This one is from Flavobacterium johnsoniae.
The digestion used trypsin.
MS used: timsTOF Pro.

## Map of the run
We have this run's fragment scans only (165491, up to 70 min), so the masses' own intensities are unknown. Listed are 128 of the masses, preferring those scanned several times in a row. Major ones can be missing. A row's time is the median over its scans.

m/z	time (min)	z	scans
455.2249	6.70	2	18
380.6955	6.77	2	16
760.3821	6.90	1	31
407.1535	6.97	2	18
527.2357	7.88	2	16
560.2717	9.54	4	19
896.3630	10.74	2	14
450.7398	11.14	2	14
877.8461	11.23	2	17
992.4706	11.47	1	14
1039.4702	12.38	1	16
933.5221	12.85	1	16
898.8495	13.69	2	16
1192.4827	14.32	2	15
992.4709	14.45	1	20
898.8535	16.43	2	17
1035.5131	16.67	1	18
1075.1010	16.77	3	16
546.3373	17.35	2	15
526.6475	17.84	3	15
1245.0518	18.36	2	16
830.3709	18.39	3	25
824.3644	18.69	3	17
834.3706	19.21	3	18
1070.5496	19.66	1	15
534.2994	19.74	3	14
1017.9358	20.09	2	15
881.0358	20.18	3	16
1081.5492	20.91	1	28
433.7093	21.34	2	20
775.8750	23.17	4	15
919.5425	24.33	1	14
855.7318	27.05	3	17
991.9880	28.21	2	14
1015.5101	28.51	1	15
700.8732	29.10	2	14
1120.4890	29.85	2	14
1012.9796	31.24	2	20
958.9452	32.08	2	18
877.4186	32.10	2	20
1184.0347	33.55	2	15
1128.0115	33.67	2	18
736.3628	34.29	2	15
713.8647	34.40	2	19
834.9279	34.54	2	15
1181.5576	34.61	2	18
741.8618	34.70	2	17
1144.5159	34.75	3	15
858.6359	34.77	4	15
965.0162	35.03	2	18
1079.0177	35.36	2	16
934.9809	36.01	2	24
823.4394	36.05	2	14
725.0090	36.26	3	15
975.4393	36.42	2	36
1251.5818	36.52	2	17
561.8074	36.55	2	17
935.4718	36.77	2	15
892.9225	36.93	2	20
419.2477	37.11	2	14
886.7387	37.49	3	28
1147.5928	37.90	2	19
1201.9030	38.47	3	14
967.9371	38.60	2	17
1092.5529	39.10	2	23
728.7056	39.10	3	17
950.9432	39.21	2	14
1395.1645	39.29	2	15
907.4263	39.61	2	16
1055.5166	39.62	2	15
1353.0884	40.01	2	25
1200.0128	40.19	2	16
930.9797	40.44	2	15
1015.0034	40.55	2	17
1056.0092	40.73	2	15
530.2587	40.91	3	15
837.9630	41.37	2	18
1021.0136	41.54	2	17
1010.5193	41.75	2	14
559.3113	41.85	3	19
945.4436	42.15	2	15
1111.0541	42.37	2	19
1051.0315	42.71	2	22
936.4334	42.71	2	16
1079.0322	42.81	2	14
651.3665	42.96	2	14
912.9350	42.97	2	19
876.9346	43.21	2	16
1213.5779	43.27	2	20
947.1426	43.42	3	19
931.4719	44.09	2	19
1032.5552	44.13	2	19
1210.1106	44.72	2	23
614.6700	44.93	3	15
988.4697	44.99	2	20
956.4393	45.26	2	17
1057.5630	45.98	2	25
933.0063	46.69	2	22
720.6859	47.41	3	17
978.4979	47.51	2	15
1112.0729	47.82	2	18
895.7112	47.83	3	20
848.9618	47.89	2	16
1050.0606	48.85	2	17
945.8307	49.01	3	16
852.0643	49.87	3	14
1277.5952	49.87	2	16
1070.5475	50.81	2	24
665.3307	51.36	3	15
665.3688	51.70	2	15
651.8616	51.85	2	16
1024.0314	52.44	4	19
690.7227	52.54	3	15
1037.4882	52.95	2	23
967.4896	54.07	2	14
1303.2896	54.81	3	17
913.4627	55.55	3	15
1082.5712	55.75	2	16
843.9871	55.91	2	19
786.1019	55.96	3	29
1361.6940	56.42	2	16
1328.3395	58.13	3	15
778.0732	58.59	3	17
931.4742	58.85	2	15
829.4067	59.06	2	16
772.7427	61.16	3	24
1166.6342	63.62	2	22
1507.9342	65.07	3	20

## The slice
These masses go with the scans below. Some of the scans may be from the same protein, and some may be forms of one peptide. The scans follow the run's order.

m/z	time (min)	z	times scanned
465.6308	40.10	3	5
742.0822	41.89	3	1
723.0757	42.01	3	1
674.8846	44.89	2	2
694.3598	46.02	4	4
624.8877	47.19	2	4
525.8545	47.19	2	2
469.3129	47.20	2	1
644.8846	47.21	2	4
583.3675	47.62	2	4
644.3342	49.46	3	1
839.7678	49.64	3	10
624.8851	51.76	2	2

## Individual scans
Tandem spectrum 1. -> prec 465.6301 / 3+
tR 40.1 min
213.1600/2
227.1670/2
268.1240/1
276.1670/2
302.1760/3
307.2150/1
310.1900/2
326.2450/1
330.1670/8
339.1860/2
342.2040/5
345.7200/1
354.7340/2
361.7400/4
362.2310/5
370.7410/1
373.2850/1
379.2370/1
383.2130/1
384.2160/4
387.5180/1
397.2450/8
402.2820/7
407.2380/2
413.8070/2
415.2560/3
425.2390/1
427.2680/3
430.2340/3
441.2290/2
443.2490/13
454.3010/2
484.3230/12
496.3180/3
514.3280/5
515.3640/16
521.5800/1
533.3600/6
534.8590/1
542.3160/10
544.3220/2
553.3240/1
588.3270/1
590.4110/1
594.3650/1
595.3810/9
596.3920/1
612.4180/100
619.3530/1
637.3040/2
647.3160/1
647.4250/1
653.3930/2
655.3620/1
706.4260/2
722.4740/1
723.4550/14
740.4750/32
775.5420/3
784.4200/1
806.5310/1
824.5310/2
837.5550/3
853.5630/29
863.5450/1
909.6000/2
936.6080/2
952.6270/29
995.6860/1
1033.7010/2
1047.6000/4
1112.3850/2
Proposed sequence: TDLIVIQPLVRK 0.99
Peak labels: 213.1600 [IV internal], 326.2450 [LIV internal], 330.1670 [b(3)], 342.2040 [DLI internal], 362.2310 [y(6)-NH3++], 370.7410 [y(6)++], 402.2820 [y(3)], 415.2560 [a(4)], 425.2390 [b(4)-H2O], 443.2490 [b(4)], 454.3010 [IVIQ internal], 515.3640 [y(4)], 533.3600 [y(9)++], 542.3160 [b(5)], 612.4180 [y(5)], 723.4550 [y(6)-NH3], 740.4750 [y(6)], 853.5630 [y(7)], 952.6270 [y(8)]

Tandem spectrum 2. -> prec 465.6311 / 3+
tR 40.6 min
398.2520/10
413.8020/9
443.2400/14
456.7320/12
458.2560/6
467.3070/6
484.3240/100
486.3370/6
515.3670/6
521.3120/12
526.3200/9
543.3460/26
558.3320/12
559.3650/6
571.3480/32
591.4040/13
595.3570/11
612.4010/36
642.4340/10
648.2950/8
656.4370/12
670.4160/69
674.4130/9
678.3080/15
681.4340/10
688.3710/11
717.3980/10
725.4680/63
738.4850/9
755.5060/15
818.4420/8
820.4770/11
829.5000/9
Proposed sequence: KTDLIVIQPLVR 0.80; alternatively other 0.20
Peak labels: 458.2560 [b(4)], 484.3240 [y(4)], 571.3480 [b(5)], 595.3570 [y(5)-NH3], 670.4160 [b(6)], 725.4680 [y(6)]

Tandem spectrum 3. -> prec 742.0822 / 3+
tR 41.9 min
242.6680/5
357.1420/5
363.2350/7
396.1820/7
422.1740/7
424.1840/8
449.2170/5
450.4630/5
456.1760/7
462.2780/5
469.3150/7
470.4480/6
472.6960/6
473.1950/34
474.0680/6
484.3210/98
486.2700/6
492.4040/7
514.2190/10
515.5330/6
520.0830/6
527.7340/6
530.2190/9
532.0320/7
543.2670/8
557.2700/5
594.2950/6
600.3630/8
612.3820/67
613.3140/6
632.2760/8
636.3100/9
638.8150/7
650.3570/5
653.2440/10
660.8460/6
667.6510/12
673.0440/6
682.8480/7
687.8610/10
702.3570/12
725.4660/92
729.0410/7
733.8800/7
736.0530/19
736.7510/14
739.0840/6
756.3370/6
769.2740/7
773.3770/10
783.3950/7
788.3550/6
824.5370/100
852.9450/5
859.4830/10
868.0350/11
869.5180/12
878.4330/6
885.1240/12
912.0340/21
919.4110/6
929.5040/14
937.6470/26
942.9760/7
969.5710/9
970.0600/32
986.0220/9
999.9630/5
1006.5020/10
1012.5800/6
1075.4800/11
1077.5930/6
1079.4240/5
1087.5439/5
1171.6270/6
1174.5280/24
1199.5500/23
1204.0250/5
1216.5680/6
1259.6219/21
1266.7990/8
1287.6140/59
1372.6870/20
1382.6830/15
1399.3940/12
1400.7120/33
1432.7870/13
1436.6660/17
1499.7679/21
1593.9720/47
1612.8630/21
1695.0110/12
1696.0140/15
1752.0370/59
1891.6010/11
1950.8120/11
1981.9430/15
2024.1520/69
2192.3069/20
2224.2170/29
Proposed sequence: AESNAGTAAK(cam)TDLIVIQPLVR 0.65; alternatively other 0.35
Peak labels: 242.6680 [y(4)++], 363.2350 [y(6)++], 456.1760 [b(5)-NH3], 469.3150 [y(8)++], 473.1950 [b(5)], 484.3210 [y(4)], 530.2190 [b(6)], 612.3820 [y(5)], 725.4660 [y(6)], 824.5370 [y(7)], 912.0340 [y(17)++], 1012.5800 [y(19)++], 1174.5280 [b(12)], 1259.6219 [a(13)], 1266.7990 [y(11)], 1287.6140 [b(13)], 1382.6830 [b(14)-H2O], 1400.7120 [b(14)], 1499.7679 [b(15)], 1593.9720 [y(14)], 1612.8630 [b(16)], 1695.0110 [y(15)], 1696.0140 [y(15) isotope], 1752.0370 [y(16)], 2024.1520 [y(19)], 2224.2170 [precursor]

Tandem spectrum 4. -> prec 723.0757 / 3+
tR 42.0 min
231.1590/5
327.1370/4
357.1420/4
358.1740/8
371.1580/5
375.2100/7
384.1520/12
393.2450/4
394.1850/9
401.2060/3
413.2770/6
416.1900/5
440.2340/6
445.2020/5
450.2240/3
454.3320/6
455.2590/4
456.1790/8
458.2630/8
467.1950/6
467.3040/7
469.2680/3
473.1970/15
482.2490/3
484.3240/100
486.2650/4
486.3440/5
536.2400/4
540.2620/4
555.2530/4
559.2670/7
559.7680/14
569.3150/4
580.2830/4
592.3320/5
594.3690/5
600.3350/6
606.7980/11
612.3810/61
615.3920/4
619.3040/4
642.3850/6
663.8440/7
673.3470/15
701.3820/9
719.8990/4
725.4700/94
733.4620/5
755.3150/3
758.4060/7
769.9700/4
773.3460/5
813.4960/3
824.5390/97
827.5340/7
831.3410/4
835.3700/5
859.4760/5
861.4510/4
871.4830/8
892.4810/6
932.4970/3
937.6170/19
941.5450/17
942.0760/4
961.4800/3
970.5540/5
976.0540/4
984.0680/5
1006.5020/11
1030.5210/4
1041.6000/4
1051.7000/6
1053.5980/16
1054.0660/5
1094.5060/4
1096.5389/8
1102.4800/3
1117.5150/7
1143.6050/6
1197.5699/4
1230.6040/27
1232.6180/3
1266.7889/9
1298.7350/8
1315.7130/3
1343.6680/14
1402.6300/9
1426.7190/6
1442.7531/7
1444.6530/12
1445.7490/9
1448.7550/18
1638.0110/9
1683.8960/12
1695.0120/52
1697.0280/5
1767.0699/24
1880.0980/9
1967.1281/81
Proposed sequence: AESNAGTAAKTDLIVIQPLVR 0.99
Peak labels: 384.1520 [b(4)-H2O], 445.2020 [a(5)], 456.1790 [b(5)-NH3], 458.2630 [KTDL internal], 467.3040 [y(4)-NH3], 473.1970 [b(5)], 484.3240 [y(4)], 559.2670 [b(12)++], 606.7980 [b(13)-H2O++], 612.3810 [y(5)], 725.4700 [y(6)], 733.4620 [y(13)++], 773.3460 [b(9)], 824.5390 [y(7)], 937.6170 [y(8)], 984.0680 [y(19)++], 1117.5150 [b(12)], 1230.6040 [b(13)], 1266.7889 [y(11)], 1343.6680 [b(14)], 1442.7531 [b(15)], 1638.0110 [y(15)], 1683.8960 [b(17)], 1695.0120 [y(16)], 1880.0980 [y(18)], 1967.1281 [y(19)]

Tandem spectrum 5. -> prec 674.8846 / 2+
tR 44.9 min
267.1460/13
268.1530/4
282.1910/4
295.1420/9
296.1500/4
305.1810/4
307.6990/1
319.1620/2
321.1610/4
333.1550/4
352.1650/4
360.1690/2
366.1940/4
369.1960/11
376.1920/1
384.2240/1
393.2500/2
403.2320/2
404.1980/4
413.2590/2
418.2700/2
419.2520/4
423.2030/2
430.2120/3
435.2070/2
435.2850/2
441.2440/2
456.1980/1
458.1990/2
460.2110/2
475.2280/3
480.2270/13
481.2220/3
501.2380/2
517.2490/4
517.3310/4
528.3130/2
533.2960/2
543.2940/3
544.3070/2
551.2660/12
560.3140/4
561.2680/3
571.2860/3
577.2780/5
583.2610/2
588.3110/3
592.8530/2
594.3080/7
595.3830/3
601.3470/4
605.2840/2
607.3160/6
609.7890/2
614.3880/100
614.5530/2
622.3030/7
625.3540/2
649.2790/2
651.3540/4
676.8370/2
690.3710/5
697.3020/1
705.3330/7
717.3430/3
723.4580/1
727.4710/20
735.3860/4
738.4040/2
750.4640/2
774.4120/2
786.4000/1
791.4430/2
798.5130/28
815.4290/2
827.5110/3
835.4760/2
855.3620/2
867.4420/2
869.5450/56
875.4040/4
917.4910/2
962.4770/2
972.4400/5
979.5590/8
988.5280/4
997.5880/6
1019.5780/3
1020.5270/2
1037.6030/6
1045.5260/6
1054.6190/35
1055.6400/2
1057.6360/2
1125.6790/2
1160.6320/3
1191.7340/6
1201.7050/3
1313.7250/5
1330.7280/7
Proposed sequence: FFGQAAIPVITGK 0.50; alternatively FFGQAALPVITGK 0.50
Peak labels for the first candidate: 267.1460 [a(2)], 295.1420 [b(2)], 305.1810 [y(3)], 307.6990 [y(6)++], 333.1550 [FGQ internal], 352.1650 [b(3)], 384.2240 [QAAI internal], 418.2700 [y(4)], 435.2850 [y(9)++], 480.2270 [b(4)], 517.3310 [y(5)], 551.2660 [b(5)], 594.3080 [a(6)], 601.3470 [y(12)++], 614.3880 [y(6)], 622.3030 [b(6)], 727.4710 [y(7)], 735.3860 [b(7)], 798.5130 [y(8)], 869.5450 [y(9)], 997.5880 [y(10)], 1037.6030 [y(11)-NH3], 1054.6190 [y(11)], 1201.7050 [y(12)]

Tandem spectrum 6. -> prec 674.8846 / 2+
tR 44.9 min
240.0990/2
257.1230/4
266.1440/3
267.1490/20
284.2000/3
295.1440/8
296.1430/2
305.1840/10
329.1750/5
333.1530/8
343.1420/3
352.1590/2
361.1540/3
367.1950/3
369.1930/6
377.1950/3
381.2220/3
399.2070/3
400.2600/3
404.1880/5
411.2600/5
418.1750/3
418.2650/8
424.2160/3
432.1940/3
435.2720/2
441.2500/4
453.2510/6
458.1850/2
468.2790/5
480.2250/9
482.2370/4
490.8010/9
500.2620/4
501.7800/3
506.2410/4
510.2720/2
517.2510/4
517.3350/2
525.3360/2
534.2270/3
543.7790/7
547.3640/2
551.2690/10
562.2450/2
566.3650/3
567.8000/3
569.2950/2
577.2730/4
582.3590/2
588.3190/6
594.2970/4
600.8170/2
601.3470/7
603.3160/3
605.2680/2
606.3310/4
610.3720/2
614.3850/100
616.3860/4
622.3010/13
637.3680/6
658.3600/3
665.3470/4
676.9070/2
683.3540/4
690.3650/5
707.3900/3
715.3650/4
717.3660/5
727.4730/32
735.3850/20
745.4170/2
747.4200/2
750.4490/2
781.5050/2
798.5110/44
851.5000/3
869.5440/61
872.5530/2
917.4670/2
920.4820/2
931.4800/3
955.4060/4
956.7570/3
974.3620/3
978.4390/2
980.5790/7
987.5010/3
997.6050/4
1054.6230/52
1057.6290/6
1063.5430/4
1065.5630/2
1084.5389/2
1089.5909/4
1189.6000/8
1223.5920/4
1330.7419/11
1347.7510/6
Proposed sequence: FFGQAAIPVITGK 0.50; alternatively FFGQAALPVITGK 0.50
Peak labels for the first candidate: 257.1230 [GQA internal], 267.1490 [a(2)], 295.1440 [b(2)], 305.1840 [y(3)], 352.1590 [b(3)], 400.2600 [y(4)-H2O], 411.2600 [PVIT internal], 418.2650 [y(4)], 435.2720 [y(9)++], 468.2790 [PVITG internal], 480.2250 [b(4)], 490.8010 [y(10)-NH3++], 517.3350 [y(5)], 534.2270 [b(5)-NH3], 551.2690 [b(5)], 601.3470 [y(12)++], 605.2680 [b(6)-NH3], 614.3850 [y(6)], 622.3010 [b(6)], 707.3900 [a(7)], 717.3660 [b(7)-H2O], 727.4730 [y(7)], 735.3850 [b(7)], 798.5110 [y(8)], 869.5440 [y(9)], 980.5790 [y(10)-NH3], 997.6050 [y(10)], 1054.6230 [y(11)]

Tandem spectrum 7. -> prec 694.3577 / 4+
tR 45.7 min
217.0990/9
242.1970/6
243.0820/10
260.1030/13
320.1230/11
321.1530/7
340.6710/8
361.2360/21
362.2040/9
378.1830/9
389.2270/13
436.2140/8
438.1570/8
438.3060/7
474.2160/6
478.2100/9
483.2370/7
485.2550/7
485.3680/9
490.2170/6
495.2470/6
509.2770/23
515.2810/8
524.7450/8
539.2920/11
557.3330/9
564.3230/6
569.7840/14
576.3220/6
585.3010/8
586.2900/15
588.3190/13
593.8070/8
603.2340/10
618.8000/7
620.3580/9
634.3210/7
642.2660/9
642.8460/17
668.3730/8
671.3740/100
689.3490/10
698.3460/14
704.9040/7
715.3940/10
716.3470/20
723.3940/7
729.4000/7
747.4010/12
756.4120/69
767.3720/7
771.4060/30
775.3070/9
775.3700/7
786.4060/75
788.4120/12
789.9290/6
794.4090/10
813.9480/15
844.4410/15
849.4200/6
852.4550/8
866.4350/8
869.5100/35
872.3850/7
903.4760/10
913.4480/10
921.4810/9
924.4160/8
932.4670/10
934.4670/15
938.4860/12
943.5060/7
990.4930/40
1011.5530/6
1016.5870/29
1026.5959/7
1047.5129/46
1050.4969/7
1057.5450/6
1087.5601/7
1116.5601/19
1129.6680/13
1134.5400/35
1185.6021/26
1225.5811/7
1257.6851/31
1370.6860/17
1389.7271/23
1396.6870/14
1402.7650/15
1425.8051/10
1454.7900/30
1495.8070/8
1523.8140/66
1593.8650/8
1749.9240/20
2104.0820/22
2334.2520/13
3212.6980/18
Proposed sequence: EKESELKVNQVGLSVSGGFDYFITK 0.99
Peak labels: 320.1230 [GFD internal], 362.2040 [FIT internal], 474.2160 [b(4)], 634.3210 [b(11)-NH3++], 642.8460 [b(11)++], 671.3740 [y(5)], 698.3460 [b(6)-H2O], 716.3470 [b(6)], 771.4060 [b(14)++], 786.4060 [y(6)], 844.4410 [b(7)], 921.4810 [b(18)++], 943.5060 [b(8)], 990.4930 [y(8)], 1047.5129 [y(9)], 1057.5450 [b(9)], 1134.5400 [y(10)], 1185.6021 [b(10)], 1454.7900 [b(13)], 1523.8140 [b(14)-H2O], 2104.0820 [b(20)]

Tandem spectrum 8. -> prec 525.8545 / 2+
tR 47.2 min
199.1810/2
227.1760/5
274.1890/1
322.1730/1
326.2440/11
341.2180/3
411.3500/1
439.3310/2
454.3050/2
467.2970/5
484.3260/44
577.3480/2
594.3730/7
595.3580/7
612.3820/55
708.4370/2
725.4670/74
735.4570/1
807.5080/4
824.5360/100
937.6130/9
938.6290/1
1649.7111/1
Against scan 4, the neutral mass is about 1116.51 Da lighter. Shared peaks include scan 4's y(4), y(5), y(6), y(7) and y(8). Moved by the same mass: that scan's b(15) to 326.2440 (b(3) here).
Proposed sequence: LIVIQPLVR 0.99
Peak labels: 199.1810 [a(2)], 227.1760 [b(2)], 274.1890 [y(2)], 326.2440 [b(3)], 341.2180 [VIQ internal], 439.3310 [b(4)], 454.3050 [IVIQ internal], 467.2970 [y(4)-NH3], 484.3260 [y(4)], 595.3580 [y(5)-NH3], 612.3820 [y(5)], 708.4370 [y(6)-NH3], 725.4670 [y(6)], 807.5080 [y(7)-NH3], 824.5360 [y(7)], 937.6130 [y(8)]

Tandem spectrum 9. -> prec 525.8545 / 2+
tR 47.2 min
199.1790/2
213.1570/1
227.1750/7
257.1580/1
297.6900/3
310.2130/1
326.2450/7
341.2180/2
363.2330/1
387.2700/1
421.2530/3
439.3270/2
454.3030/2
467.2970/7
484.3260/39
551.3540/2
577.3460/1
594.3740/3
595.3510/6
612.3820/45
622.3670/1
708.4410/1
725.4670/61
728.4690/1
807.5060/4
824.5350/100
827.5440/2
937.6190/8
The same precursor as scan 8 and at about the same time. Shared peaks include that scan's b(2), b(3), b(4), y(4), y(5), y(6), y(7) and y(8).
Proposed sequence: LIVIQPLVR 0.99
Peak labels: 199.1790 [a(2)], 227.1750 [b(2)], 257.1580 [y(2)-NH3], 310.2130 [PLV internal], 326.2450 [b(3)], 341.2180 [VIQ internal], 363.2330 [y(6)++], 387.2700 [y(3)], 439.3270 [b(4)], 454.3030 [IVIQ internal], 467.2970 [y(4)-NH3], 484.3260 [y(4)], 595.3510 [y(5)-NH3], 612.3820 [y(5)], 708.4410 [y(6)-NH3], 725.4670 [y(6)], 807.5060 [y(7)-NH3], 824.5350 [y(7)], 937.6190 [y(8)]

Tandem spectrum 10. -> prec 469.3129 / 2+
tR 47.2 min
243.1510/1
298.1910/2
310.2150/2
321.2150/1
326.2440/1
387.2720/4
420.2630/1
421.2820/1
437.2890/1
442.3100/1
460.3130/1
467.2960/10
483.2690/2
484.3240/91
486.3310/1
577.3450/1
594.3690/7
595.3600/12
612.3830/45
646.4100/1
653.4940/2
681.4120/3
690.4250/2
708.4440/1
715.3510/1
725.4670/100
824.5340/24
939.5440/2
Against scan 8, this peptide measures about 113.08 Da lighter. Recurring here: that scan's y(4), y(5), y(6) and y(7). Moved by the same mass: scan 8's b(4) to 326.2440 (b(3) here).
Proposed sequence: IVIQPLVR 0.99
Peak labels: 310.2150 [PLV internal], 326.2440 [b(3)], 387.2720 [y(3)], 460.3130 [precursor-H2O++], 467.2960 [y(4)-NH3], 484.3240 [y(4)], 595.3600 [y(5)-NH3], 612.3830 [y(5)], 708.4440 [y(6)-NH3], 725.4670 [y(6)], 824.5340 [y(7)]

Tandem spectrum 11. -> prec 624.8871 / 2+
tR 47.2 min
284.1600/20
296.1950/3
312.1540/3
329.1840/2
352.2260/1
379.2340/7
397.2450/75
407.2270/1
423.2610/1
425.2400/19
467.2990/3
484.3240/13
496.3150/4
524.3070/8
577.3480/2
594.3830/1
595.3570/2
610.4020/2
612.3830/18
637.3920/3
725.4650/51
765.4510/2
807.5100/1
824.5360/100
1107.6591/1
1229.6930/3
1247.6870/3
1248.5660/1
Relative to scan 8, the neutral mass is about 198.07 Da heavier. Shared peaks include that scan's y(4), y(5), y(6) and y(7). Shifted by that mass: scan 8's b(2) to 425.2400 (b(4) here), b(3) to 524.3070 (b(5) here), b(4) to 637.3920 (b(6) here).
Proposed sequence: T(-h2o)DLIVIQPLVR 0.50; alternatively TD(-h2o)LIVIQPLVR 0.35
Peak labels for the first candidate: 284.1600 [a(3)], 312.1540 [b(3)], 397.2450 [a(4)], 407.2270 [b(4)-H2O], 425.2400 [b(4)], 467.2990 [y(4)-NH3], 484.3240 [y(4)], 496.3150 [a(5)], 524.3070 [b(5)], 595.3570 [y(5)-NH3], 612.3830 [y(5)], 637.3920 [b(6)], 725.4650 [y(6)], 765.4510 [b(7)], 807.5100 [y(7)-NH3], 824.5360 [y(7)]

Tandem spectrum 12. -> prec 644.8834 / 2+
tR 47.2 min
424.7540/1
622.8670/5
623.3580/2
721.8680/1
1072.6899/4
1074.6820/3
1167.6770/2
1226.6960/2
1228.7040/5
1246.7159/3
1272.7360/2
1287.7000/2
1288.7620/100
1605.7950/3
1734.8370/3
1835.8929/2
Proposed sequence: no reliable match

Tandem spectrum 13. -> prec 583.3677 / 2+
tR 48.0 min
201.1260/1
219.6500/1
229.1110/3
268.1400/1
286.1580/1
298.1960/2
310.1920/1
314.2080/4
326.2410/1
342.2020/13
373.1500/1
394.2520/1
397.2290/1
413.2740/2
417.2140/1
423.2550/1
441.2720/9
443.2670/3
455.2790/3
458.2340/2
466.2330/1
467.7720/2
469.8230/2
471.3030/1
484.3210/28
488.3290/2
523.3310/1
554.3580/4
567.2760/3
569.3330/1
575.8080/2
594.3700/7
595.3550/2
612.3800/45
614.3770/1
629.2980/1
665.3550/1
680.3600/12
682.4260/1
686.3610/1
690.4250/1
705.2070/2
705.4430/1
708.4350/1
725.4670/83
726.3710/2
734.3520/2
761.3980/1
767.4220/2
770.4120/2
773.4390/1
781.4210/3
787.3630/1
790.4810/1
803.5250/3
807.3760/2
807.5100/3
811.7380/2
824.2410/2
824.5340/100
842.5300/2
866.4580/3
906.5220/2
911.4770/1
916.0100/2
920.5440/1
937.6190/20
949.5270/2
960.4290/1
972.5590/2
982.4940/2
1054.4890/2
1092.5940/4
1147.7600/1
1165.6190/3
Relative to scan 8, this peptide measures about 115.03 Da heavier. Shared peaks include scan 8's y(4), y(5), y(6), y(7) and y(8). Shifted by that mass: that scan's b(2) to 342.2020 (b(3) here), b(3) to 441.2720 (b(4) here), b(4) to 554.3580 (b(5) here).
Proposed sequence: DLIVIQPLVR 0.99
Peak labels: 201.1260 [a(2)], 314.2080 [a(3)], 326.2410 [LIV internal], 342.2020 [b(3)], 413.2740 [a(4)], 423.2550 [b(4)-H2O], 441.2720 [b(4)], 484.3210 [y(4)], 554.3580 [b(5)], 595.3550 [y(5)-NH3], 612.3800 [y(5)], 682.4260 [b(6)], 708.4350 [y(6)-NH3], 725.4670 [y(6)], 807.5100 [y(7)-NH3], 824.5340 [y(7)], 937.6190 [y(8)]

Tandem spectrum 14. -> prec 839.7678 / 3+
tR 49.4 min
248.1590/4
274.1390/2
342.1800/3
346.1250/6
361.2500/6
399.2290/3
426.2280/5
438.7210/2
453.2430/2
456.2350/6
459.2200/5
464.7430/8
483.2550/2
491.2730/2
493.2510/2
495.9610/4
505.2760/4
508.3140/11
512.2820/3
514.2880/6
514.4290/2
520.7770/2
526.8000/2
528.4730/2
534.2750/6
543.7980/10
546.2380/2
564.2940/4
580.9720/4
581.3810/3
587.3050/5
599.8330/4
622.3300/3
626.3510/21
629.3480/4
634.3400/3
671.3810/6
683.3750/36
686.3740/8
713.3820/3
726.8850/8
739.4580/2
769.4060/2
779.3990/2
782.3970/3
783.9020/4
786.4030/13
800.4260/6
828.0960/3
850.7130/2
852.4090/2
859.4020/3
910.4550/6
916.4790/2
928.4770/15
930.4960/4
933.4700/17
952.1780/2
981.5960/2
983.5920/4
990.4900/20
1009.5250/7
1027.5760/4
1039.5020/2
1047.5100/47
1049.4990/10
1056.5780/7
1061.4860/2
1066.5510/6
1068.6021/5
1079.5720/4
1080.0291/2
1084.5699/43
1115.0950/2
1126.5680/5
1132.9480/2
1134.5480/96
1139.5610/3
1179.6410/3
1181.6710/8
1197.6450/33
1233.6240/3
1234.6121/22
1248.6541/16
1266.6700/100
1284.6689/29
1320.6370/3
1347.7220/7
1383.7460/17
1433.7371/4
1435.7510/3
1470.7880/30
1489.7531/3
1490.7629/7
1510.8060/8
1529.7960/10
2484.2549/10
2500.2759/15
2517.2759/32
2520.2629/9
Against scan 7, the neutral mass is about 257.12 Da lighter. The peaks in common include that scan's y(5), y(6), y(8), y(9) and y(10). Moved by the same mass: that scan's b(8) to 686.3740 (b(6) here), b(9) to 800.4260 (b(7) here), b(10) to 928.4770 (b(8) here), b(13) to 1197.6450 (b(11) here).
Proposed sequence: ESELKVNQVGLSVSGGFDYFITK 0.99
Peak labels: 248.1590 [y(2)], 274.1390 [SVS internal], 342.1800 [VNQ internal], 346.1250 [b(3)], 361.2500 [y(3)], 456.2350 [b(8)-NH3++], 464.7430 [b(8)++], 505.2760 [b(9)-H2O++], 508.3140 [y(4)], 534.2750 [b(10)-NH3++], 587.3050 [b(5)], 634.3400 [b(12)-NH3++], 671.3810 [y(5)], 683.3750 [b(13)-H2O++], 686.3740 [b(6)], 726.8850 [b(14)-H2O++], 782.3970 [b(7)-H2O], 783.9020 [b(16)-H2O++], 786.4030 [y(6)], 800.4260 [b(7)], 910.4550 [b(8)-H2O], 916.4790 [y(17)++], 928.4770 [b(8)], 933.4700 [y(7)], 990.4900 [y(8)], 1009.5250 [b(9)-H2O], 1047.5100 [y(9)], 1056.5780 [a(10)], 1066.5510 [b(10)-H2O], 1084.5699 [b(10)], 1126.5680 [b(21)-H2O++], 1134.5480 [y(10)], 1179.6410 [b(11)-H2O], 1197.6450 [b(11)], 1233.6240 [y(11)], 1266.6700 [b(12)-H2O], 1284.6689 [b(12)], 1320.6370 [y(12)], 1383.7460 [b(13)], 1433.7371 [y(13)], 1470.7880 [b(14)], 1490.7629 [y(14)]

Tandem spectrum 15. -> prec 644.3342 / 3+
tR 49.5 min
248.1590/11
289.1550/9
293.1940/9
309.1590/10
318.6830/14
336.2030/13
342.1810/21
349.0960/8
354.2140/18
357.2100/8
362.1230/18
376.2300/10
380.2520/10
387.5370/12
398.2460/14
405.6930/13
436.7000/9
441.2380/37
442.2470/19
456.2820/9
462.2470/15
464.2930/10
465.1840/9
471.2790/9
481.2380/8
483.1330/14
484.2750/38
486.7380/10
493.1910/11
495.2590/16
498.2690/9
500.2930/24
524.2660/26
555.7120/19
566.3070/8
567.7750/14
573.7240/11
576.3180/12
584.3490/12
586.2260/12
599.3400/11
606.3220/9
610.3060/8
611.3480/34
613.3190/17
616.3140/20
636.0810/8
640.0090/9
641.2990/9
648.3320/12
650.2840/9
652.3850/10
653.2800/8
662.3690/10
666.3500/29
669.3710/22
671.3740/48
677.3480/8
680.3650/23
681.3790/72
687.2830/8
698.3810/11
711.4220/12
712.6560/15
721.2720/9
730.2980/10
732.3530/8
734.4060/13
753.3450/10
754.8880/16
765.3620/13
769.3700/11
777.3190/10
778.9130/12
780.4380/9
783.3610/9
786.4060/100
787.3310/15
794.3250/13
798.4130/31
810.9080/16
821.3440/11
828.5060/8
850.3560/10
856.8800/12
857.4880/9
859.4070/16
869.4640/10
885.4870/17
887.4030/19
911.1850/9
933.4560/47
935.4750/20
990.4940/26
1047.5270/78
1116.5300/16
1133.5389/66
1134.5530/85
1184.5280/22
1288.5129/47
Compared with scan 14, this peptide measures about 586.30 Da lighter. The peaks in common include that scan's y(2), y(5), y(6), y(7), y(8), y(9) and y(10). Moved by the same mass: that scan's b(8) to 342.1810 (b(3) here), b(10) to 498.2690 (b(5) here), b(11) to 611.3480 (b(6) here), b(12) to 698.3810 (b(7) here).
Proposed sequence: VNQVGLSVSGGFDYFITK 0.99
Peak labels: 248.1590 [y(2)], 342.1810 [b(3)], 357.2100 [VGLS internal], 441.2380 [b(4)], 481.2380 [b(5)-NH3], 486.7380 [y(8)-H2O++], 498.2690 [b(5)], 524.2660 [y(9)++], 567.7750 [y(10)++], 611.3480 [b(6)], 671.3740 [y(5)], 680.3650 [b(7)-H2O], 698.3810 [b(7)], 769.3700 [y(6)-NH3], 780.4380 [b(8)-NH3], 786.4060 [y(6)], 933.4560 [y(7)], 990.4940 [y(8)], 1047.5270 [y(9)], 1116.5300 [y(10)-H2O], 1134.5530 [y(10)]

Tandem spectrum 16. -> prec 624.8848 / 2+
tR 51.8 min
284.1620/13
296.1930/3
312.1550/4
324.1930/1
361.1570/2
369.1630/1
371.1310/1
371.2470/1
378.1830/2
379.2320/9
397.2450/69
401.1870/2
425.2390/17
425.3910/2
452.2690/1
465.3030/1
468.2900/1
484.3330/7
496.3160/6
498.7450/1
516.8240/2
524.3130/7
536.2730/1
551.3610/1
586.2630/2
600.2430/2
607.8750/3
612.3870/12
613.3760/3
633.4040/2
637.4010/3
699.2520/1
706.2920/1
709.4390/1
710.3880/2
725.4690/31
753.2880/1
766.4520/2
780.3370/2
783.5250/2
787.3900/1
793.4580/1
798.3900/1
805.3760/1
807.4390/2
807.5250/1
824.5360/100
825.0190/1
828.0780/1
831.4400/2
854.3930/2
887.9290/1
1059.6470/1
Compared with scan 13, the neutral mass is about 83.03 Da heavier. Recurring here: that scan's y(4), y(5), y(6) and y(7). Shifted by that mass: scan 13's b(3) to 425.2390 (b(4) here), b(4) to 524.3130 (b(5) here), b(5) to 637.4010 (b(6) here).
Proposed sequence: T(-h2o)DLIVIQPLVR 0.50; alternatively TD(-h2o)LIVIQPLVR 0.35
Peak labels for the first candidate: 284.1620 [a(3)], 312.1550 [b(3)], 397.2450 [a(4)], 425.2390 [b(4)], 484.3330 [y(4)], 496.3160 [a(5)], 524.3130 [b(5)], 612.3870 [y(5)], 637.4010 [b(6)], 725.4690 [y(6)], 824.5360 [y(7)]

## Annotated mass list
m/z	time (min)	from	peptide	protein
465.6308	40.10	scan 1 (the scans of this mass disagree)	TDLIVIQPLVRK	Uncharacterized protein (A5FEB7)
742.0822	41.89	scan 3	AESNAGTAAK(cam)TDLIVIQPLVR (uncertain)	Uncharacterized protein (A5FEB7), if the peptide is right
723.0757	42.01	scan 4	AESNAGTAAKTDLIVIQPLVR	Uncharacterized protein (A5FEB7)
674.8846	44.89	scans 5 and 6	FFGQAAIPVITGK (I or L uncertain)	Uncharacterized protein (A5FEB7)
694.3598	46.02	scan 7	EKESELKVNQVGLSVSGGFDYFITK	Uncharacterized protein (A5FEB7)
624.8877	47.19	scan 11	T(-h2o)DLIVIQPLVR (site uncertain)	Uncharacterized protein (A5FEB7)
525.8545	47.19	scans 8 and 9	LIVIQPLVR	Uncharacterized protein (A5FEB7)
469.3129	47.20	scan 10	IVIQPLVR	Uncharacterized protein (A5FEB7)
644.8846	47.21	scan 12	unassigned	-
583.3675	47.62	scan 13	DLIVIQPLVR	Uncharacterized protein (A5FEB7)
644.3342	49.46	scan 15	VNQVGLSVSGGFDYFITK	Uncharacterized protein (A5FEB7)
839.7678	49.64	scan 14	ESELKVNQVGLSVSGGFDYFITK	Uncharacterized protein (A5FEB7)
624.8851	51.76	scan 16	T(-h2o)DLIVIQPLVR (site uncertain)	Uncharacterized protein (A5FEB7)

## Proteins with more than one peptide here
- Scans 1, 4, 5, 6, 7, 8, 9, 10, 11, 13, 14, 15 and 16: 10 peptides of Uncharacterized protein (Fjoh_3442, A5FEB7). These scans cover residues 78-99 and 109-146 of its 212 residues. Scans 2 and 3 may belong here too.